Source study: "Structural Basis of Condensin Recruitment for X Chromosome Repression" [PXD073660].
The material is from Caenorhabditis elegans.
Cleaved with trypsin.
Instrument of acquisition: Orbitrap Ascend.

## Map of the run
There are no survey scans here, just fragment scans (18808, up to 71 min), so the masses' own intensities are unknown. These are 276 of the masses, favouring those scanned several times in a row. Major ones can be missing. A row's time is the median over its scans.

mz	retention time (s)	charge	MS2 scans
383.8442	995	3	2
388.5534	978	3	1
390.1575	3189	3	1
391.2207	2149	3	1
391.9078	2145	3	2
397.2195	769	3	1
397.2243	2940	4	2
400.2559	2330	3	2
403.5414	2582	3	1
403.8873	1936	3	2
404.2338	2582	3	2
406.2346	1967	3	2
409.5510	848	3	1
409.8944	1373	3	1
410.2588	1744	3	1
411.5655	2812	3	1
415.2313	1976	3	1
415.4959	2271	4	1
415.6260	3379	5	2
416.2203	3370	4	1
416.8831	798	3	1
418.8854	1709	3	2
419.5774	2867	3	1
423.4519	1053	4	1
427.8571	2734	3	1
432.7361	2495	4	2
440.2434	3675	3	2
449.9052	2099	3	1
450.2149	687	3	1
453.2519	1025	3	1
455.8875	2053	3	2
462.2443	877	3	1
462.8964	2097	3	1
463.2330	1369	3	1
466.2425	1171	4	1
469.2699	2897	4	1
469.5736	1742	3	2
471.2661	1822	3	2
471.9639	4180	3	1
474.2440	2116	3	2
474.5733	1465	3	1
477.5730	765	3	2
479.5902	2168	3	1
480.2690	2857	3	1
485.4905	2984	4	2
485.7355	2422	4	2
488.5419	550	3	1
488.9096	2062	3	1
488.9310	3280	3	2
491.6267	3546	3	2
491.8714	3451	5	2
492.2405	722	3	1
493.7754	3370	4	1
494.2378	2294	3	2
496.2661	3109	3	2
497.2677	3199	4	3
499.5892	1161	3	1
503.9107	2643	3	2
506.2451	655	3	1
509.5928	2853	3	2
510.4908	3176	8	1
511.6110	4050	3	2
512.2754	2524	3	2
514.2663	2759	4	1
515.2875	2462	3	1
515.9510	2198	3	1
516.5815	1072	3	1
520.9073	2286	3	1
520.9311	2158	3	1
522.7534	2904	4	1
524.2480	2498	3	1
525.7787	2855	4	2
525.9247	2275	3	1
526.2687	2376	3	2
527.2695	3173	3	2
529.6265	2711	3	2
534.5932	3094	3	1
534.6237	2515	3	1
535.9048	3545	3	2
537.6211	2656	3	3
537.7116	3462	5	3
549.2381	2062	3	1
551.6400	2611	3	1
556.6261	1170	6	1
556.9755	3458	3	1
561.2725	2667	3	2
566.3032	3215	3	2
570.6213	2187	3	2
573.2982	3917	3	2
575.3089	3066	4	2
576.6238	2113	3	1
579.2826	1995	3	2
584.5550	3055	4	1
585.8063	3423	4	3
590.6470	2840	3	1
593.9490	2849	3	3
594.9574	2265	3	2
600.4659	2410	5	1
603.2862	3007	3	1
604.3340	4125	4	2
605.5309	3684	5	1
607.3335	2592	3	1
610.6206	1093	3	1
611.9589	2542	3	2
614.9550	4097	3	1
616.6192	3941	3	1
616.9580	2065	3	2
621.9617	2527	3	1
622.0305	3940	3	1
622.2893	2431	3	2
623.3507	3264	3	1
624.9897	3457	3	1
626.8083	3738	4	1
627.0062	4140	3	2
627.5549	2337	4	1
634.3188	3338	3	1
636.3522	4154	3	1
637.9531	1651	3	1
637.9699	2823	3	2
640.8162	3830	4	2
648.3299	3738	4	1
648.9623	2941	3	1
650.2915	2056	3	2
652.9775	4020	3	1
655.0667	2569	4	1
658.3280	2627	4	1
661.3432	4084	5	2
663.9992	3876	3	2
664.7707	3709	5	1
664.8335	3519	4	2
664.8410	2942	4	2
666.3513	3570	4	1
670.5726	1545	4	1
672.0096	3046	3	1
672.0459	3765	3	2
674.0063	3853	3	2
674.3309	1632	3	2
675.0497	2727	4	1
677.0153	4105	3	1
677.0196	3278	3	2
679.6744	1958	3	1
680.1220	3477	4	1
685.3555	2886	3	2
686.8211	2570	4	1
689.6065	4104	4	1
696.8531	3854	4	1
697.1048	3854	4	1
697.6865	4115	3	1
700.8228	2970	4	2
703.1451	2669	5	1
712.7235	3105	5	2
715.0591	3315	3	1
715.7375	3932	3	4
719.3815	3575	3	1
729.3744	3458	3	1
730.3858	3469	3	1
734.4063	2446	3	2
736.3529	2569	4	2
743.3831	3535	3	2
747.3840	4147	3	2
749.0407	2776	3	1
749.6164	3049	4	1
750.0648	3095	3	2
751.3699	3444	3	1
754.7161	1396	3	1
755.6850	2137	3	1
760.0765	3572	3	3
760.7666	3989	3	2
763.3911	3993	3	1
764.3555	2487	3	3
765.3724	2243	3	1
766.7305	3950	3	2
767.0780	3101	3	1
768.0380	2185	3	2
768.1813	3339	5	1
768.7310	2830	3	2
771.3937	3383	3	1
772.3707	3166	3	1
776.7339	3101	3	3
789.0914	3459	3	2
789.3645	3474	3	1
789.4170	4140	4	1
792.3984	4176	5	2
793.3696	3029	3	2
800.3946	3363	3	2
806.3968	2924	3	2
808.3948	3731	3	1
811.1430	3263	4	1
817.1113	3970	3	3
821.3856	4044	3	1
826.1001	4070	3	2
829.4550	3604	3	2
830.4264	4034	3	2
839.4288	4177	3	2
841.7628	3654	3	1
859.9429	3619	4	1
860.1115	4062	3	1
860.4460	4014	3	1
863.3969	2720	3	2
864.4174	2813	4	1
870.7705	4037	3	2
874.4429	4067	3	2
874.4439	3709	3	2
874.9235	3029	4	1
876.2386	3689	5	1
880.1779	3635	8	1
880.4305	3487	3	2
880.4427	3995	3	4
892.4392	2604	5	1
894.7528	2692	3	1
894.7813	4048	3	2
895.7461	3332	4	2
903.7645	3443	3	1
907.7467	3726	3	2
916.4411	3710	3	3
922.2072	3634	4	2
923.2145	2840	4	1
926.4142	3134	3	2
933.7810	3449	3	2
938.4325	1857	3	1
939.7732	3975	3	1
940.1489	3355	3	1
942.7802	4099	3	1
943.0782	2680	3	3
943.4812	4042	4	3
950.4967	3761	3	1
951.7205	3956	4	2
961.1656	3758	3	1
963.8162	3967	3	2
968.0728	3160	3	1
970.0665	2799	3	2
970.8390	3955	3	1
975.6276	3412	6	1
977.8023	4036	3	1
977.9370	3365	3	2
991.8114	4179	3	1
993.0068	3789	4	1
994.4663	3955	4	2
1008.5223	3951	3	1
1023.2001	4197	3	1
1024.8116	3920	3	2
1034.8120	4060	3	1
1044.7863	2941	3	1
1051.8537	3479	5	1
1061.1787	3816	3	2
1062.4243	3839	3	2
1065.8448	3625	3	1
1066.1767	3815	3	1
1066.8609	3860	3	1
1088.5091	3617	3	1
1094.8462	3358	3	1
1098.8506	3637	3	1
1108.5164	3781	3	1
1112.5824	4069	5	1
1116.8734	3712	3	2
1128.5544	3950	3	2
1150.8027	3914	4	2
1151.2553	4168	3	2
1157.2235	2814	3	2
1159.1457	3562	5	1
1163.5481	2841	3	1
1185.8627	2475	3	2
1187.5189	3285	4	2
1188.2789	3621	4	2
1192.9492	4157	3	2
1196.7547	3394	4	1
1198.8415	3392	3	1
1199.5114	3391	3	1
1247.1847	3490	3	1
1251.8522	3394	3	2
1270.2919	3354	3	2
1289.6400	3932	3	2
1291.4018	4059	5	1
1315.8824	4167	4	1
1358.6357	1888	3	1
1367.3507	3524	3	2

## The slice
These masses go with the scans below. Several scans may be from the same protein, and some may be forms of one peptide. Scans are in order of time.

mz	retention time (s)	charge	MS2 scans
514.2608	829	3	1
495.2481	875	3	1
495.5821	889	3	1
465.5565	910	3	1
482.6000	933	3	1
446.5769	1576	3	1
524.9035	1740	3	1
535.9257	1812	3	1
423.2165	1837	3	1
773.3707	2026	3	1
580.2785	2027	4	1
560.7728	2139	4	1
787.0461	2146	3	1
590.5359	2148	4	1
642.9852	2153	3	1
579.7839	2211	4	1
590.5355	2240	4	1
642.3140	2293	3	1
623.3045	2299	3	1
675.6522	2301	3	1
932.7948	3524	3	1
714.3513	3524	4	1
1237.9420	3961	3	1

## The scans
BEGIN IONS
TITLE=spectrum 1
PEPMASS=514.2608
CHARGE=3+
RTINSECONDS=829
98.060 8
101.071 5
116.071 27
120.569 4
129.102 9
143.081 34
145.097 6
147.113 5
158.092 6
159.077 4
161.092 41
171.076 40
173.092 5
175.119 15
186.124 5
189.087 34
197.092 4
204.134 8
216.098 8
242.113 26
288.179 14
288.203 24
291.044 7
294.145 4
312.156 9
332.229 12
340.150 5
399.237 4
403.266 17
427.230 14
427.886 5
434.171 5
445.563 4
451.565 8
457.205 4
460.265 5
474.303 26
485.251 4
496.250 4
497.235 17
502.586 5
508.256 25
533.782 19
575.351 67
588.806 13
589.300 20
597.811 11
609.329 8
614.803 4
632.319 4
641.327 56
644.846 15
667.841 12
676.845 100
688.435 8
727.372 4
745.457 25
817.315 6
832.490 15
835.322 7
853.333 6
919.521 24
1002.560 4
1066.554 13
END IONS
Ion assignments: y(1)+ +K 147.113, y(2)+ +K(+57.02) 332.229, y(3)+ +A 403.266, y(4)+ +A 474.303, y(5)+ +T 575.351, y(5)++ 288.179, y(6)+ +I 688.435, y(7)+ +G 745.457, y(8)+ +S 832.490, y(9)+ +S 919.521, y(9)++ 460.265, y(10)+ +M(+15.99) 1066.554, y(10)++ 533.782, y(11)++ +Q 597.811, y(12)++ +S 641.327, y(12)+++ 427.886, y(13)++ +A 676.845, y(13)+++ 451.565, y(14)++ +T 727.372, y(14)+++ 485.251, b(2)+ +ST 189.087, b(9)+ 853.333, y(1)-H2O+ 129.102, y(10)-CH4SO+ 1002.560, y(11)-H2O++ 588.806, y(11)-NH3++ 589.300, y(12)-CH4SO++ 609.329, y(12)-H2O++ 632.319, y(13)-CH4SO++ 644.846, y(13)-H2O++ 667.841, b(2)-H2O+ 171.076, b(3)-H2O+ 242.113, b(5)-H2O+ 457.205, b(9)-H2O+ 835.322, a(2)+ 161.092, p-H2O+++ 508.256, int. AA 143.081, int. TA-CO 145.097, int. AS 159.077, int. TA 173.092, int. SQ 216.098, int. ASQM(+15.99) 434.171, immonium Q 101.071
Assignment: STASQM(+15.99)SSGITAAK(+57.02)K
Confidence: about even
Alternative assignments: STASQM(+15.99)SSGITAAKK(+57.02) (less likely)
Positional isomers that this scan does not fully resolve.

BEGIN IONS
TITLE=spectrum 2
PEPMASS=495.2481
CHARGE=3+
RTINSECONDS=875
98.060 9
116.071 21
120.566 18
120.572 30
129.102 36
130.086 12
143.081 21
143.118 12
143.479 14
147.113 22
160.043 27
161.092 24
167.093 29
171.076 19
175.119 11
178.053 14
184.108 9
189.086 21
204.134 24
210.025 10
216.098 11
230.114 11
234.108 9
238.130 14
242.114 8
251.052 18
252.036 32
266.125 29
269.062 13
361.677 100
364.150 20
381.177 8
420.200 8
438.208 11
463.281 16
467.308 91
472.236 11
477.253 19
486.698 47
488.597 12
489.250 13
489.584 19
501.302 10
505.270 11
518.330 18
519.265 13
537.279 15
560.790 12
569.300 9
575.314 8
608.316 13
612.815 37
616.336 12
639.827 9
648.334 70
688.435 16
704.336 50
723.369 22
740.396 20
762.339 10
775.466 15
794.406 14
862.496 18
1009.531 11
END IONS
Ion assignments: y(1)+ +K 147.113, y(5)+ 518.330, y(7)+ +GI 688.435, y(8)+ +S 775.466, y(9)+ +S 862.496, y(10)+ +M(+15.99) 1009.531, y(10)++ 505.270, y(11)++ +Q 569.300, y(12)++ +S 612.815, y(13)++ +A 648.334, b(2)+ +ST 189.086, y(1)-H2O+ 129.102, y(1)-NH3+ 130.086, y(5)-NH3+ 501.302, y(11)-NH3++ 560.790, y(13)-CH4SO++ 616.336, y(13)-NH3++ 639.827, b(2)-H2O+ 171.076, b(3)-H2O+ 242.114, a(2)+ 161.092, p-H2O+++ 489.250, p-H2O+++ 13C 489.584
Assignment: STASQM(+15.99)SSGITAAKK
Confidence: highly likely

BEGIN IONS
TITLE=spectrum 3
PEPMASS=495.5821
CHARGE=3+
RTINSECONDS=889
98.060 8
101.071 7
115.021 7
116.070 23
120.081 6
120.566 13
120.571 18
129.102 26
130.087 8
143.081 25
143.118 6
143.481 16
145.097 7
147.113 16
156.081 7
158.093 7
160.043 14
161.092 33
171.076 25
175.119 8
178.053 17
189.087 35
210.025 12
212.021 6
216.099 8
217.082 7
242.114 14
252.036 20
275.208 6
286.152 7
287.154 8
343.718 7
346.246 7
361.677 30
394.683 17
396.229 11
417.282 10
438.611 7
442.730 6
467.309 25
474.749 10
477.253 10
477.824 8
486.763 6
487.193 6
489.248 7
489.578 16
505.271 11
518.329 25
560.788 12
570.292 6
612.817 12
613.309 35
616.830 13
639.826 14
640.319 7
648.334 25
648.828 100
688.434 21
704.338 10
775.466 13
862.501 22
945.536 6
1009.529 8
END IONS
Relative to scan 2, this peptide measures about 1.00 Da heavier. Shared peaks include scan 2's b(2)+, y(1)+, y(5)+, y(7)+, y(8)+, y(9)+, y(10)+ and y(10)++. Moved by the same mass, divided by the ion's charge: scan 2's y(12)++ to 613.309, y(13)++ to 648.828.
Ion assignments: y(1)+ +K 147.113, y(2)+ +K 275.208, y(3)+ +A 346.246, y(4)+ +A 417.282, y(5)+ +T 518.329, y(7)+ +GI 688.434, y(8)+ +S 775.466, y(9)+ +S 862.501, y(10)+ +M(+15.99) 1009.529, y(10)++ 505.271, y(12)++ +SQ(+0.98) 613.309, y(13)++ +A 648.828, b(2)+ +ST 189.087, y(1)-H2O+ 129.102, y(1)-NH3+ 130.087, y(10)-CH4SO+ 945.536, y(11)-H2O++ 560.788, y(13)-CH4SO++ 616.830, y(13)-H2O++ 639.826, y(13)-NH3++ 640.319, b(2)-H2O+ 171.076, b(3)-H2O+ 242.114, a(2)+ 161.092, p-H2O+++ 489.578, int. AA 143.081, int. SQ(+0.98) 217.082
Assignment: STASQ(+0.98)M(+15.99)SSGITAAKK
Confidence: more likely than not
Alternative assignments: STASQM(+15.99)SSGITAAKK via the M+1 peak (less likely)
Deamidation and a 13C precursor both add about 1 Da.

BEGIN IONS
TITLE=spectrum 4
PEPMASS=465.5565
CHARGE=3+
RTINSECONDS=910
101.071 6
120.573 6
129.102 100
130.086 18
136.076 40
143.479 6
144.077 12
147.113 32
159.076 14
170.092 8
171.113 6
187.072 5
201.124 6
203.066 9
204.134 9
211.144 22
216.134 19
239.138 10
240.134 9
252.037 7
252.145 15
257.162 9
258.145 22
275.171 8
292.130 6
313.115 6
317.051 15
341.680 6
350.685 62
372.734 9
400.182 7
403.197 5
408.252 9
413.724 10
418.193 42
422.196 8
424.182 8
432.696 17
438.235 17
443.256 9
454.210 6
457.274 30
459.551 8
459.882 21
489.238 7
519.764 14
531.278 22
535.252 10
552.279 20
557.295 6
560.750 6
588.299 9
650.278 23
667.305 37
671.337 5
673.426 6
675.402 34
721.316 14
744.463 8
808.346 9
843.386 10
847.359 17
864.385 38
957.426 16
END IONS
Ion assignments: y(1)+ +K 147.113, y(2)+ +Q 275.171, y(3)+ +Y 438.235, y(4)+ +N 552.279, y(5)+ +D 667.305, y(8)+ +GS(-18.01)A 864.385, y(8)++ 432.696, y(9)++ +I 489.238, b(2)+ +SK 216.134, b(4)+ +SD 418.193, b(5)+ +I 531.278, b(6)+ +G 588.299, b(9)+ +S(-18.01)AD 843.386, b(9)++ 422.196, b(10)+ +N 957.426, b(11)++ +Y 560.750, y(1)-H2O+ 129.102, y(1)-NH3+ 130.086, y(2)-H2O+ 257.162, y(2)-NH3+ 258.145, y(4)-NH3+ 535.252, y(5)-NH3+ 650.278, y(6)-NH3+ 721.316, y(8)-NH3+ 847.359, y(8)-NH3++ 424.182, b(4)-H2O+ 400.182, p-H2O+++ 459.551, p-NH3+++ 459.882, int. AD-CO 159.076, int. IG 171.113, int. AD 187.072, int. SD 203.066, int. IGS(-18.01) 240.134, int. YQ 292.130, int. GS(-18.01)AD 313.115, immonium Q 101.071, immonium Y 136.076
Assignment: SKSDIGS(-18.01)ADNYQK
Confidence: highly likely

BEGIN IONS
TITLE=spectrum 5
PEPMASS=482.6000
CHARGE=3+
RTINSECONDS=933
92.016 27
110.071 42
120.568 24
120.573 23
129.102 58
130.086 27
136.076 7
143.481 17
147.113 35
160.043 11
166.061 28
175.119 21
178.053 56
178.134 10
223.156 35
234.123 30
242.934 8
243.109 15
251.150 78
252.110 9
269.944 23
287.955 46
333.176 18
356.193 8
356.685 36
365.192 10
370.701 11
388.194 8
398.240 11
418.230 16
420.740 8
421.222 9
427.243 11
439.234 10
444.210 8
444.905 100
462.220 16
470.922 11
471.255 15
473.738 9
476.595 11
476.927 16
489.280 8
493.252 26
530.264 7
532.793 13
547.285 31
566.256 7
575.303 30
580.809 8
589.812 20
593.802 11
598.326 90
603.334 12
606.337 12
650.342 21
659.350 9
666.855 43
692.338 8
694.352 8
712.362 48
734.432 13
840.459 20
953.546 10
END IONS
Ion assignments: y(1)+ +K 147.113, y(3)+ +GE 333.176, y(4)+ +E 462.220, y(5)+ +L 575.303, y(6)+ +H 712.362, y(6)++ 356.685, y(7)+ +K 840.459, y(8)+ +I 953.546, y(10)++ +NQ 598.326, y(11)++ +H 666.855, y(11)+++ 444.905, b(2)+ +LH 251.150, b(3)+ +N 365.192, b(4)+ +Q 493.252, b(5)+ +I 606.337, b(6)+ +K 734.432, b(11)++ 650.342, y(1)-H2O+ 129.102, y(1)-NH3+ 130.086, y(4)-H2O+ 444.210, y(6)-H2O+ 694.352, y(9)-NH3++ 532.793, y(10)-NH3++ 589.812, b(7)-H2O++ 427.243, a(2)+ 223.156, p-H2O+++ 476.595, p-NH3+++ 476.927, int. NQ 243.109, int. HN 252.110, int. NQI 356.193, immonium H 110.071
Assignment: LHNQIKHLEGEK
Confidence: almost certain

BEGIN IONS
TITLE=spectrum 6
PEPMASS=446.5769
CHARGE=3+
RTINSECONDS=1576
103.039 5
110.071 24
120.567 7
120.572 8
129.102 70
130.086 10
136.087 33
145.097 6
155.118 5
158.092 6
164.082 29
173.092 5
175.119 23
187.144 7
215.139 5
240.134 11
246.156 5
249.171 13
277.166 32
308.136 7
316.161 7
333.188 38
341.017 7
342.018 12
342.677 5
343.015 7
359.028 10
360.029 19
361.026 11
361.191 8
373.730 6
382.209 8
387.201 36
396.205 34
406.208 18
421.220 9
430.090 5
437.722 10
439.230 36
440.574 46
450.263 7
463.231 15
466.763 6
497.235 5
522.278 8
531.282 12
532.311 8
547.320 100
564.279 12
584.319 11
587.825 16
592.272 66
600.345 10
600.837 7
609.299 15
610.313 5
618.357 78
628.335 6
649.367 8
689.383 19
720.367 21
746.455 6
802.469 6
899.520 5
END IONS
Ion assignments: y(1)+ +R 175.119, y(2)+ +A 246.156, y(3)+ +S 333.188, y(5)+ +TL 547.320, y(6)+ +A 618.357, y(7)+ +K 746.455, y(7)++ 373.730, y(9)++ +GE 466.763, y(10)++ +E 531.282, y(11)++ +L 587.825, b(1)+ +(+26.02)-H 164.082, b(2)+ +L 277.166, b(3)+ +E 406.208, b(4)+ +G 463.231, b(5)+ +E 592.272, b(6)+ +K 720.367, b(7)++ +A 396.205, y(1)-NH3+ 158.092, y(3)-NH3+ 316.161, y(6)-H2O+ 600.345, y(10)-H2O++ 522.278, b(7)-H2O++ 387.201, b(8)-H2O++ 437.722, a(1)+ 136.087, a(2)+ 249.171, a(5)+ 564.279, p-H2O+++ 440.574, int. AT-CO 145.097, int. AT 173.092, int. TL-CO 187.144, int. TL 215.139, immonium H 110.071
Assignment: (+26.02)-HLEGEKATLSAR
Confidence: highly likely

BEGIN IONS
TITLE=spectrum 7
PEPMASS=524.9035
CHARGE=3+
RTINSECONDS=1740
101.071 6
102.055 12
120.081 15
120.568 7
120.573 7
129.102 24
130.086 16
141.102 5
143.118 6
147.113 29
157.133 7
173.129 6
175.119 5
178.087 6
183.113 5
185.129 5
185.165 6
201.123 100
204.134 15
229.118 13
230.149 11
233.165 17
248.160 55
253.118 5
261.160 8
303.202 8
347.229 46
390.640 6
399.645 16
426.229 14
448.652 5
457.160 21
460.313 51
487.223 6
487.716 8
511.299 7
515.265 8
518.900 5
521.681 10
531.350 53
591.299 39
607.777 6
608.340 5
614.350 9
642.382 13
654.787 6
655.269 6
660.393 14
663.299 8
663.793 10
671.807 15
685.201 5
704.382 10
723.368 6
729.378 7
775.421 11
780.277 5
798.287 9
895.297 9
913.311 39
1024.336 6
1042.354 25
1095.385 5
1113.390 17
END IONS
Ion assignments: y(1)+ +K 147.113, y(2)+ +T 248.160, y(3)+ +V 347.229, y(4)+ +L 460.313, y(5)+ +A 531.350, y(6)+ +E 660.393, y(7)+ +D 775.421, b(2)+ +DI 229.118, b(7)+ 798.287, b(8)+ +D 913.311, b(9)+ +E 1042.354, b(10)+ +A 1113.390, y(1)-H2O+ 129.102, y(1)-NH3+ 130.086, y(2)-H2O+ 230.149, y(6)-H2O+ 642.382, y(12)-H2O++ 663.793, b(7)-H2O+ 780.277, b(8)-H2O+ 895.297, b(9)-H2O+ 1024.336, b(10)-H2O+ 1095.385, a(2)+ 201.123, p-H2O+++ 518.900, int. AL-CO 157.133, int. AL 185.129, immonium Q 101.071, immonium E 102.055
Assignment: DIQSQSDDEALVTK, carrying an aluminium ion in place of three protons (+23.958 Da) at an undetermined site
Confidence: highly likely

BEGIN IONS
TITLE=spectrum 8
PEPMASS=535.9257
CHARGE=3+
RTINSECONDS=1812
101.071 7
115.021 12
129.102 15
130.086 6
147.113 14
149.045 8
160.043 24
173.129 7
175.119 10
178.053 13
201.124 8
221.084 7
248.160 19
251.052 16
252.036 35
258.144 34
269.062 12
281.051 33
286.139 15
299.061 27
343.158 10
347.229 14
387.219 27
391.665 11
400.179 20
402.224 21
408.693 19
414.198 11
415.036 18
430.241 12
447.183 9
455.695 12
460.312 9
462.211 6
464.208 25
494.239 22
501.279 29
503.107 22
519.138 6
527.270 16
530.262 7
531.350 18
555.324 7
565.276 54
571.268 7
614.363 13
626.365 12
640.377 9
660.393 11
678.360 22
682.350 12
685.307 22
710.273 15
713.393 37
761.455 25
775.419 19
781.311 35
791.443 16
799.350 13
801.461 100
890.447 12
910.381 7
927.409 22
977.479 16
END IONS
Ion assignments: y(1)+ +K 147.113, y(2)+ +T 248.160, y(3)+ +V 347.229, y(4)+ +L 460.312, y(5)+ +A 531.350, y(6)+ +E 660.393, y(7)+ +D 775.419, y(8)+ +D 890.447, y(9)+ +S 977.479, b(2)+ +(+57.02)-DI 286.139, b(3)+ +Q 414.198, y(1)-H2O+ 129.102, y(1)-NH3+ 130.086, a(2)+ 258.144, immonium Q 101.071
Assignment: (+57.02)-DIQSQSDDEALVTK
Confidence: about even
Alternative assignments: D(+57.02)IQSQSDDEALVTK (less likely)
Positional isomers that this scan does not fully resolve.

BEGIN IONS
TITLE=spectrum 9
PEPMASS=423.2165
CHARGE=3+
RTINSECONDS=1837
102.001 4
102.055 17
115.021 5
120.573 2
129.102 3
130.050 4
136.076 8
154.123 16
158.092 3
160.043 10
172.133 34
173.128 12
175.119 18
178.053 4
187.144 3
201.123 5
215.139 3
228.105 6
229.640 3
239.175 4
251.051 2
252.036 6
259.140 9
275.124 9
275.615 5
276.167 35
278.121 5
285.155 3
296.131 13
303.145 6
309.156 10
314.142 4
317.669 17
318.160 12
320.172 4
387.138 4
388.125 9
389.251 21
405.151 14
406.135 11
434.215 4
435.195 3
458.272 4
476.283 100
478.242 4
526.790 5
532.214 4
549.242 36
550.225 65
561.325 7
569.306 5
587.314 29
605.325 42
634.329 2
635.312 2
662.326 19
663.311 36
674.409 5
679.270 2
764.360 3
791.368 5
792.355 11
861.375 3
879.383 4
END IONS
Ion assignments: y(1)+ +R 175.119, y(2)+ +T 276.167, y(3)+ +L 389.251, y(4)+ +S 476.283, y(5)+ +E 605.325, b(2)+ +YR 320.172, b(3)+ +N(+0.98) 435.195, b(4)+ +D 550.225, b(4)++ 275.615, b(5)+ +L 663.311, b(6)+ +E 792.355, b(7)+ +S 879.383, y(1)-NH3+ 158.092, y(2)-NH3+ 259.140, y(4)-H2O+ 458.272, y(4)-H2O++ 229.640, y(5)-H2O+ 587.314, b(2)-NH3+ 303.145, b(4)-H2O+ 532.214, b(7)-H2O+ 861.375, a(5)+ 635.312, a(6)+ 764.360, int. SL-CO 173.128, int. LT-CO 187.144, int. SL 201.123, int. LT 215.139, immonium E 102.055, immonium Y 136.076
Assignment: YRN(+0.98)DLESLTR
Confidence: about even
Alternative assignments: YRNDLESLTR via the M+1 peak (less likely)
Deamidation and a 13C precursor both add about 1 Da.

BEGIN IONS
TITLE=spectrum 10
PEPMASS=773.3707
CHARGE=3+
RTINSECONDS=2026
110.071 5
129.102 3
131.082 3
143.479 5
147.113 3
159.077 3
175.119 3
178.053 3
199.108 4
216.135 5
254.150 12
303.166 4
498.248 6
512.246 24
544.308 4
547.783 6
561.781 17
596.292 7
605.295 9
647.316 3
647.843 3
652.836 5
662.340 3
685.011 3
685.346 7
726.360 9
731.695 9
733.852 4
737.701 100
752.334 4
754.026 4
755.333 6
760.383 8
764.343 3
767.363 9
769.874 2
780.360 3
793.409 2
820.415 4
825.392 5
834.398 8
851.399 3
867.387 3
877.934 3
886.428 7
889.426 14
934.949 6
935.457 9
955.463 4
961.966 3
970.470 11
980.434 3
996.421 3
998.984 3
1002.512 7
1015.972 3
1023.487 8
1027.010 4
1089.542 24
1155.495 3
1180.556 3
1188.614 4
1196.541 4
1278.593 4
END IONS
Ion assignments: no assignments
Assignment: none found

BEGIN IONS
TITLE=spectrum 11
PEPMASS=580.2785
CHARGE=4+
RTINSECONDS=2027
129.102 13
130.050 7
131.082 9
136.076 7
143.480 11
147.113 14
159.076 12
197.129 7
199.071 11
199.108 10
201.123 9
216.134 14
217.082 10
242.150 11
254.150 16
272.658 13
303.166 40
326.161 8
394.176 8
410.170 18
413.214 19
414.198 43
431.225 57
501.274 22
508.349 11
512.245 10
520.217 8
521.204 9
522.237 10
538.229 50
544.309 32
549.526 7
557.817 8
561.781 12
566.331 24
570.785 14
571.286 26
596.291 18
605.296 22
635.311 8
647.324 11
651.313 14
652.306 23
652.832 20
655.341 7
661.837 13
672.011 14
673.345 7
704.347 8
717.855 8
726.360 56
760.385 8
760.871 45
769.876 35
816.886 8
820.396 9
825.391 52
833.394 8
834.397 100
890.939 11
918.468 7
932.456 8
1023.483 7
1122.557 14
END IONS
Ion assignments: no assignments
Assignment: no reliable match

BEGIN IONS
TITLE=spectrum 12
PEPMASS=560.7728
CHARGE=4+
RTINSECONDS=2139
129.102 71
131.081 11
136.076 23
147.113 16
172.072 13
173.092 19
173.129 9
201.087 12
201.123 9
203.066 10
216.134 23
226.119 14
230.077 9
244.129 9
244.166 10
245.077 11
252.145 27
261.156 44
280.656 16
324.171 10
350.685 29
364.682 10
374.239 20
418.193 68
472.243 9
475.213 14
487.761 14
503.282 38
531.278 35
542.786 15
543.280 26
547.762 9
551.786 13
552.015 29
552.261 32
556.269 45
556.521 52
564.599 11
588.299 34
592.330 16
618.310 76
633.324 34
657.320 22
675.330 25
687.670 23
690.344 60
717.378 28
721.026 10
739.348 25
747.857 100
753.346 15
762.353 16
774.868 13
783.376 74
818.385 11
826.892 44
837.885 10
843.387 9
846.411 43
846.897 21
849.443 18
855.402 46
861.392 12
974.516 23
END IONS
Against scan 4, the neutral mass is about 845.41 Da heavier. The peaks in common include that scan's b(2)+, b(4)+, b(5)+, b(6)+ and y(1)+. Shifted by that mass, divided by the ion's charge: that scan's y(8)++ to 855.402 (y(15)++ here).
Ion assignments: y(1)+ +K 147.113, y(2)+ +N 261.156, y(2)++ 131.081, y(3)+ +I 374.239, y(4)+ +E 503.282, y(4)++ 252.145, y(5)+ +D 618.310, y(6)+ +V 717.378, y(8)+ +KE 974.516, y(8)++ 487.761, y(9)++ +Q 551.786, y(10)++ +Y 633.324, y(11)++ +N 690.344, y(12)++ +D 747.857, y(13)++ +A 783.376, y(14)++ +S 826.892, y(15)++ +G 855.402, b(2)+ +SK 216.134, b(4)+ +SD 418.193, b(5)+ +I 531.278, b(6)+ +G 588.299, b(7)+ +S 675.330, b(9)+ +AD 861.392, b(14)++ 762.353, y(1)-H2O+ 129.102, y(2)-NH3+ 244.129, y(9)-H2O++ 542.786, y(9)-NH3++ 543.280, y(12)-NH3++ 739.348, y(13)-NH3++ 774.868, y(14)-NH3++ 818.385, y(15)-NH3++ 846.897, b(4)-NH3++ 201.087, b(7)-H2O+ 657.320, b(8)-H2O++ 364.682, b(9)-H2O+ 843.387, b(14)-H2O++ 753.346, p-H2O++++ 556.269, p-NH3++++ 556.521, int. SD 203.066, int. DN 230.077, int. DE 245.077, int. KEVD 472.243, immonium Y 136.076
Assignment: SKSDIGSADNYQKEVDEINK
Confidence: almost certain

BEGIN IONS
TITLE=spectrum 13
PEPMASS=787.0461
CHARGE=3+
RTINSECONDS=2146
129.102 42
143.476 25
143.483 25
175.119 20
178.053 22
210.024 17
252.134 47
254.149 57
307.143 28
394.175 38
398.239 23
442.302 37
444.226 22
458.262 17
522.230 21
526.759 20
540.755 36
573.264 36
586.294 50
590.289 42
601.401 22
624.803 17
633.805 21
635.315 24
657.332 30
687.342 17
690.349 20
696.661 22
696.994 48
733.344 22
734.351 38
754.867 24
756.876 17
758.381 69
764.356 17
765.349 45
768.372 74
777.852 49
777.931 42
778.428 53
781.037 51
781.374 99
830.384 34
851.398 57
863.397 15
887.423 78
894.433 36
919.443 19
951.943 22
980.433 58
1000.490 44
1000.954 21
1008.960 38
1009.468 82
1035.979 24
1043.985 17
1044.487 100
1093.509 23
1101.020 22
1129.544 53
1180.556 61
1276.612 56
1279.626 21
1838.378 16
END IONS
Ion assignments: y(2)+ +C(+57.02)K 307.143, y(3)+ +S 394.175, y(4)+ +Q 522.230, y(5)+ +I 635.315, y(6)+ +E 764.356, y(7)+ +S 851.398, y(8)+ +E 980.433, y(9)+ +I 1093.509, y(10)+ +S 1180.556, y(11)+ +V 1279.626, y(14)++ +GEH(+57.02) 830.384, y(15)++ +K 894.433, y(16)++ +D 951.943, y(17)++ +N 1008.960, y(18)++ +A 1044.487, y(18)+++ 696.661, y(19)++ +I 1101.020, y(19)+++ 734.351, b(10)++ 540.755, b(11)++ +V 590.289, b(12)++ +S 633.805, b(13)++ +I 690.349, b(14)++ +E 754.867, b(17)++ +SEI 919.443, y(1)-H2O+ 129.102, y(18)-NH3++ 1035.979, b(3)-H2O+ 254.149, b(12)-H2O++ 624.803, p-H2O+++ 781.037, p-NH3+++ 781.374, y(18)+++ 13C 696.994, y(17)++ 13C 1009.468
Assignment: GTIANDKGEH(+57.02)VSIESEIQSC(+57.02)K
Confidence: about even
Alternative assignments: GTIANDKGE(+57.02)HVSIESEIQSC(+57.02)K (less likely)
Positional isomers that this scan does not fully resolve.

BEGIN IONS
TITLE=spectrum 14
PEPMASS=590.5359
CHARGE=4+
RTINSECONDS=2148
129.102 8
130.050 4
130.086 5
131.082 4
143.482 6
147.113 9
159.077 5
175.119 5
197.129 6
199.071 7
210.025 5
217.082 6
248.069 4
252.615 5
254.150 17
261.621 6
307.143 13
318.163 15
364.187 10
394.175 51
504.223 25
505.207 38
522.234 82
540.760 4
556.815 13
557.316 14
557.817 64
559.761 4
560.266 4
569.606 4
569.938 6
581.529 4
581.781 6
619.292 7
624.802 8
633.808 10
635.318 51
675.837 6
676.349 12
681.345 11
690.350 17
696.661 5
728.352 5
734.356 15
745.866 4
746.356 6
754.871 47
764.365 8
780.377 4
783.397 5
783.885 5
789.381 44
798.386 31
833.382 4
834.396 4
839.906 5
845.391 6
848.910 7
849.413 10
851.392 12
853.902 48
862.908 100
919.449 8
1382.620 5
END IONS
Ion assignments: y(1)+ +K 147.113, y(2)+ +C(+57.02) 307.143, y(3)+ +S 394.175, y(4)+ +Q 522.234, y(4)++ 261.621, y(5)+ +I 635.318, y(5)++ 318.163, y(6)+ +E 764.365, y(7)+ +S 851.392, y(18)+++ 696.661, y(19)+++ +I 734.356, b(2)+ +GT 159.077, b(10)++ 540.760, b(12)++ +VS 633.808, b(13)++ +I 690.350, b(14)++ +E 754.871, b(15)++ +S 798.386, b(16)++ +E 862.908, b(17)++ +I 919.449, y(1)-H2O+ 129.102, y(1)-NH3+ 130.086, y(4)-H2O+ 504.223, y(4)-NH3+ 505.207, y(4)-H2O++ 252.615, y(6)-H2O+ 746.356, y(7)-H2O+ 833.382, y(12)-H2O++ 728.352, b(3)-H2O+ 254.150, b(11)-NH3++ 581.781, b(12)-H2O++ 624.802, b(13)-H2O++ 681.345, b(14)-H2O++ 745.866, b(15)-H2O++ 789.381, b(16)-H2O++ 853.902, a(2)+ 131.082, int. ES-H2O 199.071, int. ES 217.082, int. SC(+57.02) 248.069
Assignment: GTIANDKGEH(+57.02)VSIESEIQSC(+57.02)K
Confidence: less likely
Alternative assignments: GTIANDK(+57.02)GEHVSIESEIQSC(+57.02)K (less likely); GTIANDKGE(+57.02)HVSIESEIQSC(+57.02)K (less likely); GTIAND(+57.02)KGEHVSIESEIQSC(+57.02)K (less likely)
Positional isomers that this scan does not fully resolve.

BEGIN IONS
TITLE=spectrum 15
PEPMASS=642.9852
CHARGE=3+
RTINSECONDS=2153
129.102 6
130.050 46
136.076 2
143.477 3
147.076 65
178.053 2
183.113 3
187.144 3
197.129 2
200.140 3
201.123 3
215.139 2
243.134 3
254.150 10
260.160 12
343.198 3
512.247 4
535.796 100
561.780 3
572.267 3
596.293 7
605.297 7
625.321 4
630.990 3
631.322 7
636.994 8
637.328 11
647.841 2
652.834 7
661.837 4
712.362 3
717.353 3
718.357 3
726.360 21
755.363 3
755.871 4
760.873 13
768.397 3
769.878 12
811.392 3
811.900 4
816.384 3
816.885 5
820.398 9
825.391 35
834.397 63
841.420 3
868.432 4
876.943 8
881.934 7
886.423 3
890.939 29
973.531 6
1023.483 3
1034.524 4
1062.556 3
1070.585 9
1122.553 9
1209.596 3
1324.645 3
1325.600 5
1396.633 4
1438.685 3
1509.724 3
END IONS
Ion assignments: y(1)+ +Q 147.076, y(2)+ +I 260.160, y(6)+ 718.357, b(4)+ 343.198, b(6)+ +ND 572.267, b(9)+ +KGE 886.423, b(10)+ +H 1023.483, b(10)++ 512.247, b(11)+ +V 1122.553, b(11)++ 561.780, b(12)+ +S 1209.596, b(12)++ 605.297, b(13)++ +I 661.837, b(14)++ +E 726.360, b(15)++ +S 769.878, b(16)++ +E 834.397, b(17)++ +I 890.939, y(1)-NH3+ 130.050, y(2)-NH3+ 243.134, b(3)-H2O+ 254.150, b(12)-H2O++ 596.293, b(13)-H2O++ 652.834, b(14)-H2O++ 717.353, b(15)-H2O++ 760.873, b(16)-H2O++ 825.391, b(17)-H2O++ 881.934, int. SI-H2O 183.113, int. TI-CO 187.144, int. TI-H2O 197.129, int. SI 201.123, int. TI 215.139
Assignment: GTIANDKGEHVSIESEIQ
Confidence: almost certain

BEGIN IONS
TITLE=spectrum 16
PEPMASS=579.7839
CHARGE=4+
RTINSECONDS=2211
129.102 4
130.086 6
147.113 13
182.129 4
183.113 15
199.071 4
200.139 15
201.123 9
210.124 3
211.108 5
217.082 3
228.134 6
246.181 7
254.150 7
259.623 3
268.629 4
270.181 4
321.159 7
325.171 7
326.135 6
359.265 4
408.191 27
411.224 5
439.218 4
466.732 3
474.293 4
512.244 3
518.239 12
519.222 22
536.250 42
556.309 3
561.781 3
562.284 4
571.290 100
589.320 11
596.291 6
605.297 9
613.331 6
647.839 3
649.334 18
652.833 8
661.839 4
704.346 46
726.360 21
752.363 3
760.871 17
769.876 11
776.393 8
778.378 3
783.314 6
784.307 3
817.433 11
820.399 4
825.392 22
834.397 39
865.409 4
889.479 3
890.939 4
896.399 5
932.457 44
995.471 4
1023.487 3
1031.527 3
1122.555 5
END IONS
Relative to scan 15, the neutral mass is about 389.17 Da heavier. Shared peaks include scan 15's b(11)+, b(11)++, b(12)++, b(13)++, b(14)++, b(15)++, b(16)++ and b(17)++. Moved by the same mass: that scan's y(1)+ to 536.250 (y(4)+ here), y(2)+ to 649.334 (y(5)+ here).
Ion assignments: y(1)+ +K 147.113, y(2)+ +C(+71.04) 321.159, y(3)+ +S 408.191, y(4)+ +Q 536.250, y(4)++ 268.629, y(5)+ +I 649.334, y(5)++ 325.171, y(6)+ +E 778.378, y(7)+ +S 865.409, b(10)+ 1023.487, b(10)++ 512.244, b(11)+ +V 1122.555, b(11)++ 561.781, b(12)++ +S 605.297, b(13)++ +I 661.839, b(14)++ +E 726.360, b(15)++ +S 769.876, b(16)++ +E 834.397, b(17)++ +I 890.939, y(1)-H2O+ 129.102, y(1)-NH3+ 130.086, y(4)-H2O+ 518.239, y(4)-NH3+ 519.222, y(4)-H2O++ 259.623, b(3)-H2O+ 254.150, b(12)-H2O++ 596.291, b(13)-H2O++ 652.833, b(15)-H2O++ 760.871, b(16)-H2O++ 825.392, int. SI-H2O 183.113, int. ES-H2O 199.071, int. SI 201.123, int. ES 217.082, b(11)++ 13C 562.284
Assignment: GTIANDKGEHVSIESEIQSC(+71.04)K
Confidence: highly likely

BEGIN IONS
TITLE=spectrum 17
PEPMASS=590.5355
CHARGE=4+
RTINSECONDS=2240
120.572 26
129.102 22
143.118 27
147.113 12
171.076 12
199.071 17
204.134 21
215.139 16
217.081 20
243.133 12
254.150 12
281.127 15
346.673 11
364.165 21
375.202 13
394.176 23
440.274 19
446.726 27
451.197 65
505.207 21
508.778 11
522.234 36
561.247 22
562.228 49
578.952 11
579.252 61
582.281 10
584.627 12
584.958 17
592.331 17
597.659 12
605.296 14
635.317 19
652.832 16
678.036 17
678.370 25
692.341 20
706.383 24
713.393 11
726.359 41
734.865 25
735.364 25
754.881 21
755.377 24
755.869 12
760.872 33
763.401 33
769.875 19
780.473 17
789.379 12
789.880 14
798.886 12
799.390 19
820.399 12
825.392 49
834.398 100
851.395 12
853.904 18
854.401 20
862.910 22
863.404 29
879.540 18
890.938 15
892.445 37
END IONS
Ion assignments: no assignments
Assignment: unassigned

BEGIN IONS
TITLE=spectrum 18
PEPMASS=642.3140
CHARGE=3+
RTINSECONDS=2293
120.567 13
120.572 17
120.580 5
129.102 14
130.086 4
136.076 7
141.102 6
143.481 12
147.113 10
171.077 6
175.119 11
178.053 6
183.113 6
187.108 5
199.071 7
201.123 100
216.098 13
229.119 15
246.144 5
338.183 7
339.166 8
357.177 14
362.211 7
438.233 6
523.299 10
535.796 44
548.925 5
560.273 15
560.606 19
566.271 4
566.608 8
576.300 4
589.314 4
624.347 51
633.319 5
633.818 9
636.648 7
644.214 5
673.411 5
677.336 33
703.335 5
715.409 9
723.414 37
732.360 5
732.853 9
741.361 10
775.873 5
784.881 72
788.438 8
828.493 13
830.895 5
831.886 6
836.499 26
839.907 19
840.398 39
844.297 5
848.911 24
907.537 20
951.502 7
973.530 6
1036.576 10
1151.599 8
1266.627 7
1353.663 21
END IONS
Ion assignments: y(1)+ +R 175.119, y(2)+ +Y 338.183, y(3)+ +K(+57.02) 523.299, y(4)+ +T 624.347, y(5)+ +V 723.414, y(5)++ 362.211, y(6)+ +L 836.499, y(7)+ +A 907.537, y(8)+ +E 1036.576, y(9)+ +D 1151.599, y(9)++ 576.300, y(10)+ +D 1266.627, y(10)++ 633.818, y(11)+ +S 1353.663, y(11)++ 677.336, y(12)++ +Q 741.361, y(13)++ +S 784.881, y(14)++ +Q 848.911, b(2)+ +DI 229.119, b(3)+ +Q 357.177, y(12)-H2O++ 732.360, y(12)-NH3++ 732.853, y(13)-H2O++ 775.873, y(14)-H2O++ 839.907, y(14)-NH3++ 840.398, b(3)-H2O+ 339.166, a(2)+ 201.123, int. QS 216.098, immonium Y 136.076
Assignment: DIQSQSDDEALVTK(+57.02)YR
Confidence: highly likely

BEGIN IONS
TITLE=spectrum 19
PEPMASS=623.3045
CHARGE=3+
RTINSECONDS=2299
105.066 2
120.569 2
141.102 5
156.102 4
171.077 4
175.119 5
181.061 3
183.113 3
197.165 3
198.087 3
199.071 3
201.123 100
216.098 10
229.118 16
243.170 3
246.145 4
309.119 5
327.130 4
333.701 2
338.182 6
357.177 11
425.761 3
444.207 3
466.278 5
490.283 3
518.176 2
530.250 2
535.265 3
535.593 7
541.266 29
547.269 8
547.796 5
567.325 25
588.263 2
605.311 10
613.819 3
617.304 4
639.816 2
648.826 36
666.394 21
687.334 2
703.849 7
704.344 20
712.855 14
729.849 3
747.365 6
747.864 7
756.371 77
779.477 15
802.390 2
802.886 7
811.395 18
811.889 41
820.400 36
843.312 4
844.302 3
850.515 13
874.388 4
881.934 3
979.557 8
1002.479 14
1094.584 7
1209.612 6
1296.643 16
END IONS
Against scan 18, the neutral mass is about 57.03 Da lighter. Shared peaks include that scan's b(2)+, b(3)+, y(1)+ and y(2)+. Shifted by that mass, divided by the ion's charge: scan 18's y(3)+ to 466.278, y(4)+ to 567.325, y(5)+ to 666.394, y(5)++ to 333.701, y(6)+ to 779.477.
Ion assignments: y(1)+ +R 175.119, y(2)+ +Y 338.182, y(3)+ +K 466.278, y(4)+ +T 567.325, y(5)+ +V 666.394, y(5)++ 333.701, y(6)+ +L 779.477, y(7)+ +A 850.515, y(7)++ 425.761, y(8)+ +E 979.557, y(8)++ 490.283, y(9)+ +D 1094.584, y(9)++ 547.796, y(10)+ +D 1209.612, y(10)++ 605.311, y(11)+ +S 1296.643, y(11)++ 648.826, y(12)++ +Q 712.855, y(13)++ +S 756.371, y(14)++ +Q 820.400, y(14)+++ 547.269, b(2)+ +DI 229.118, b(3)+ +Q 357.177, b(4)+ +S 444.207, y(11)-H2O++ 639.816, y(12)-H2O++ 703.849, y(12)-NH3++ 704.344, y(13)-H2O++ 747.365, y(13)-NH3++ 747.864, y(14)-H2O++ 811.395, y(14)-NH3++ 811.889, a(2)+ 201.123, p-H2O+++ 617.304, int. QS-H2O 198.087, int. QS 216.098
Assignment: DIQSQSDDEALVTKYR
Confidence: almost certain

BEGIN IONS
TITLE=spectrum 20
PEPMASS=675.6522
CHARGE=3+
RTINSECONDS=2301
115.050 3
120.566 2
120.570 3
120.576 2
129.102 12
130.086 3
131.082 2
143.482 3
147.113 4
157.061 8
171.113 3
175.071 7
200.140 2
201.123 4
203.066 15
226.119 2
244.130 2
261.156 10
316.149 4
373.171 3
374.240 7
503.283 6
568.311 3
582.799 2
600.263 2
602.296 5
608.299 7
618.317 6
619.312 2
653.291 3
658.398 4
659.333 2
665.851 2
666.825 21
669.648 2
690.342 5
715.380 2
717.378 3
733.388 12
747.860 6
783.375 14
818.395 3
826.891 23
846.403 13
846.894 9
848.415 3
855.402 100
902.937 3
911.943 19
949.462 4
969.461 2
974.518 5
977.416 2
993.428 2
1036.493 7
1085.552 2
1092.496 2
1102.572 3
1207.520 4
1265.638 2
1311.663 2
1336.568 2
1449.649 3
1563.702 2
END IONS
Compared with scan 12, this peptide measures about 215.13 Da lighter. The peaks in common include that scan's y(4)+, y(6)+, y(8)+, y(11)++, y(12)++, y(13)++, y(14)++ and y(15)++. Shifted by that mass: scan 12's b(4)+ to 203.066 (b(2)+ here), b(5)+ to 316.149 (b(3)+ here), b(6)+ to 373.171 (b(4)+ here).
Ion assignments: y(1)+ +K 147.113, y(2)+ +N 261.156, y(2)++ 131.082, y(3)+ +I 374.240, y(4)+ +E 503.283, y(6)+ +VD 717.378, y(8)+ +KE 974.518, y(9)+ +Q 1102.572, y(10)+ +Y 1265.638, y(11)++ +N 690.342, y(12)++ +D 747.860, y(13)++ +A 783.375, y(14)++ +S 826.891, y(15)++ +G 855.402, y(16)++ +I 911.943, y(16)+++ 608.299, y(17)++ +D 969.461, b(2)+ +SD 203.066, b(3)+ +I 316.149, b(4)+ +G 373.171, y(1)-H2O+ 129.102, y(1)-NH3+ 130.086, y(2)-NH3+ 244.130, y(9)-NH3+ 1085.552, y(15)-H2O++ 846.403, y(15)-NH3++ 846.894, y(16)-H2O++ 902.937, a(2)+ 175.071, p-H2O+++ 669.648, int. IG 171.113
Assignment: SDIGSADNYQKEVDEINK
Confidence: almost certain

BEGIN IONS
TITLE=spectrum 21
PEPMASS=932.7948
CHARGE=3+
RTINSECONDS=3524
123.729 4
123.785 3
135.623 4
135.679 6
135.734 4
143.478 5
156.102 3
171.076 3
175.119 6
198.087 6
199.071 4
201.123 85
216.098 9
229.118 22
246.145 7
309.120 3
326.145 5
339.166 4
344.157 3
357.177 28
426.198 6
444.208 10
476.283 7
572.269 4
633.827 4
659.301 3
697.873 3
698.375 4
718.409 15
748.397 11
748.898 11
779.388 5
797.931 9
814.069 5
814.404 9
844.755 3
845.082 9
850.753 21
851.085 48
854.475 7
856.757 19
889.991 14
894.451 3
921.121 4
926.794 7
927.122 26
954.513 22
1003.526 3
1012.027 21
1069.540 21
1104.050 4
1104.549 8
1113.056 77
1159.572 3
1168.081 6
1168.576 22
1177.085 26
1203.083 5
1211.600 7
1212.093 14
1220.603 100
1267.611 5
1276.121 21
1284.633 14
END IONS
Relative to scan 18, the neutral mass is about 871.44 Da heavier. Recurring here: scan 18's b(2)+, b(3)+ and y(1)+. Shifted by that mass, divided by the ion's charge: that scan's y(5)++ to 797.931 (y(13)++ here), y(9)++ to 1012.027 (y(17)++ here), y(10)++ to 1069.540 (y(18)++ here), y(11)++ to 1113.056 (y(19)++ here), y(12)++ to 1177.085 (y(20)++ here).
Ion assignments: y(1)+ +R 175.119, y(4)+ +SLT 476.283, y(6)+ +LE 718.409, y(10)++ 633.827, y(11)++ +K 697.873, y(12)++ +T 748.397, y(13)++ +V 797.931, y(14)++ +L 854.475, y(15)++ +A 889.991, y(16)++ +E 954.513, y(17)++ +D 1012.027, y(18)++ +D 1069.540, y(19)++ +S 1113.056, y(20)++ +Q 1177.085, y(21)++ +S 1220.603, y(21)+++ 814.069, y(22)++ +Q 1284.633, y(22)+++ 856.757, y(23)+++ +I 894.451, b(2)+ +DI 229.118, b(3)+ +Q 357.177, b(4)+ +S 444.208, b(5)+ +Q 572.269, b(6)+ +S 659.301, y(19)-H2O++ 1104.050, y(19)-NH3++ 1104.549, y(20)-H2O++ 1168.081, y(20)-NH3++ 1168.576, y(21)-H2O++ 1211.600, y(21)-NH3++ 1212.093, y(22)-NH3++ 1276.121, b(3)-H2O+ 339.166, b(4)-H2O+ 426.198, a(2)+ 201.123, p-H2O+++ 926.794, p-NH3+++ 927.122, int. QS-H2O 198.087, int. QS 216.098, int. QSQ-H2O 326.145, int. QSQ 344.157, y(11)++ 13C 698.375, y(12)++ 13C 748.898, y(21)+++ 13C 814.404
Assignment: DIQSQSDDEALVTKYRNDLESLTR
Confidence: almost certain

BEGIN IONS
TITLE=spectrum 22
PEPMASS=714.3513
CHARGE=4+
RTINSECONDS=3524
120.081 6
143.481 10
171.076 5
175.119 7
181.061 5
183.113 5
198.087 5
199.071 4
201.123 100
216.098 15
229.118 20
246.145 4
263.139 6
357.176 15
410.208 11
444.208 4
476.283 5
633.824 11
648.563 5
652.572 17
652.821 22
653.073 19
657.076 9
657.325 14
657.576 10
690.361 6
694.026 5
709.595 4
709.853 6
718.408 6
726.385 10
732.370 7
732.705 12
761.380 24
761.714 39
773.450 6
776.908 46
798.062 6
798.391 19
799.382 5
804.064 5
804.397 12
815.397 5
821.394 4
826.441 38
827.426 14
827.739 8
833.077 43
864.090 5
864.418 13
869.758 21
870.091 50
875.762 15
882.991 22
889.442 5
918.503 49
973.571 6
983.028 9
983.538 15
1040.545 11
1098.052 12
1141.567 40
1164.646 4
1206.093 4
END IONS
Ion assignments: y(1)+ +R 175.119, y(4)+ +SLT 476.283, y(6)+ +LE 718.408, y(10)++ 633.824, y(19)+++ 761.714, y(20)++ +Q 1206.093, y(20)+++ 804.397, b(2)+ +DI 229.118, b(3)+ +Q 357.176, b(4)+ +S 444.208, a(2)+ 201.123
Assignment: DIQSQSDDEALVTK(+58.01)YRNDLESLTR
Confidence: less likely

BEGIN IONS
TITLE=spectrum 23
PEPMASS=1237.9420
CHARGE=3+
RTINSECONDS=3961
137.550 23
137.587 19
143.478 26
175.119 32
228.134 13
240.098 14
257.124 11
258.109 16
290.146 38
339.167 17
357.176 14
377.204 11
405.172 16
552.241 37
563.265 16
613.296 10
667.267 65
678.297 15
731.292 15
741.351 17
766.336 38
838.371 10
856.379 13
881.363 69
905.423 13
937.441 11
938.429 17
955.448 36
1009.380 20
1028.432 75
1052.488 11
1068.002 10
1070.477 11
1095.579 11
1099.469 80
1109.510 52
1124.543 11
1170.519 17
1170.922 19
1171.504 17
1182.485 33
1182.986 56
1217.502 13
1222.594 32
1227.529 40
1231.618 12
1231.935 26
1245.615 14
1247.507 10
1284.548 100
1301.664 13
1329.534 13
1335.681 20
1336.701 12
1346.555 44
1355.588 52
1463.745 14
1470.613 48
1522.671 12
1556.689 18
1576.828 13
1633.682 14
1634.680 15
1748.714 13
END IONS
Ion assignments: y(3)+ +TEK 377.204, y(5)+ +AD 563.265, y(6)+ +D 678.297, y(8)+ +NI 905.423, y(9)+ +F 1052.488, y(10)+ +G 1109.510, y(11)+ +L 1222.594, y(12)+ +L 1335.681, y(13)+ +Q 1463.745, y(14)+ +L 1576.828, b(14)+ 1522.671, b(19)++ 1068.002, b(20)++ +L 1124.543, b(23)++ +QLL 1301.664, b(15)-NH3+ 1634.680, p-NH3+++ 1231.935
Assignment: SDIGSADNYQKEVDEINKQLQLLGFNIDADTEK via the M+1 peak
Confidence: highly likely

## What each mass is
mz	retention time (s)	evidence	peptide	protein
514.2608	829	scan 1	STASQM(+15.99)SSGITAAK(+57.02)K (uncertain)	mix-1, if the peptide is right
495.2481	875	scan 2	STASQM(+15.99)SSGITAAKK	mix-1
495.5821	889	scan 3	STASQ(+0.98)M(+15.99)SSGITAAKK (uncertain)	mix-1
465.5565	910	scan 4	SKSDIGS(-18.01)ADNYQK	mix-1
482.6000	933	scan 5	LHNQIKHLEGEK	mix-1
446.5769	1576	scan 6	(+26.02)-HLEGEKATLSAR	mix-1
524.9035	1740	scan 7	DIQSQSDDEALVTK and an aluminium ion in place of three protons (+23.958 Da), position not fixed by the fragments	mix-1
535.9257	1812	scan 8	(+57.02)-DIQSQSDDEALVTK (only a guess)	mix-1, if the peptide is right
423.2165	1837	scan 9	YRN(+0.98)DLESLTR (uncertain)	mix-1, if the peptide is right
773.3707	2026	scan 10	unlabelled	-
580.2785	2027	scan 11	unlabelled	-
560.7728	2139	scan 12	SKSDIGSADNYQKEVDEINK	mix-1
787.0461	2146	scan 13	GTIANDKGEH(+57.02)VSIESEIQSC(+57.02)K (uncertain)	mix-1, if the peptide is right
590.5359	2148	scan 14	GTIANDKGEH(+57.02)VSIESEIQSC(+57.02)K (only a guess)	mix-1, if the peptide is right
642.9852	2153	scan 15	GTIANDKGEHVSIESEIQ	mix-1
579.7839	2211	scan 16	GTIANDKGEHVSIESEIQSC(+71.04)K	mix-1
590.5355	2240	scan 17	unlabelled	-
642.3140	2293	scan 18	DIQSQSDDEALVTK(+57.02)YR	mix-1
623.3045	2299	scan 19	DIQSQSDDEALVTKYR	mix-1
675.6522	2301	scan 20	SDIGSADNYQKEVDEINK	mix-1
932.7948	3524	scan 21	DIQSQSDDEALVTKYRNDLESLTR	mix-1
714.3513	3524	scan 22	DIQSQSDDEALVTK(+58.01)YRNDLESLTR (only a guess)	mix-1, if the peptide is right
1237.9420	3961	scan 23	SDIGSADNYQKEVDEINKQLQLLGFNIDADTEK via the M+1 peak	mix-1

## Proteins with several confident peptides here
- Scans 2, 3, 4, 5, 6, 7, 12, 15, 16, 18, 19, 20, 21 and 23: 12 peptides of Mitotic chromosome and X-chromosome-associated protein mix-1 (mix-1, Q09591). These scans cover residues 361-420 and 425-477 of its 1244 residues. Scans 1, 8, 9, 13, 14 and 22 may belong here too.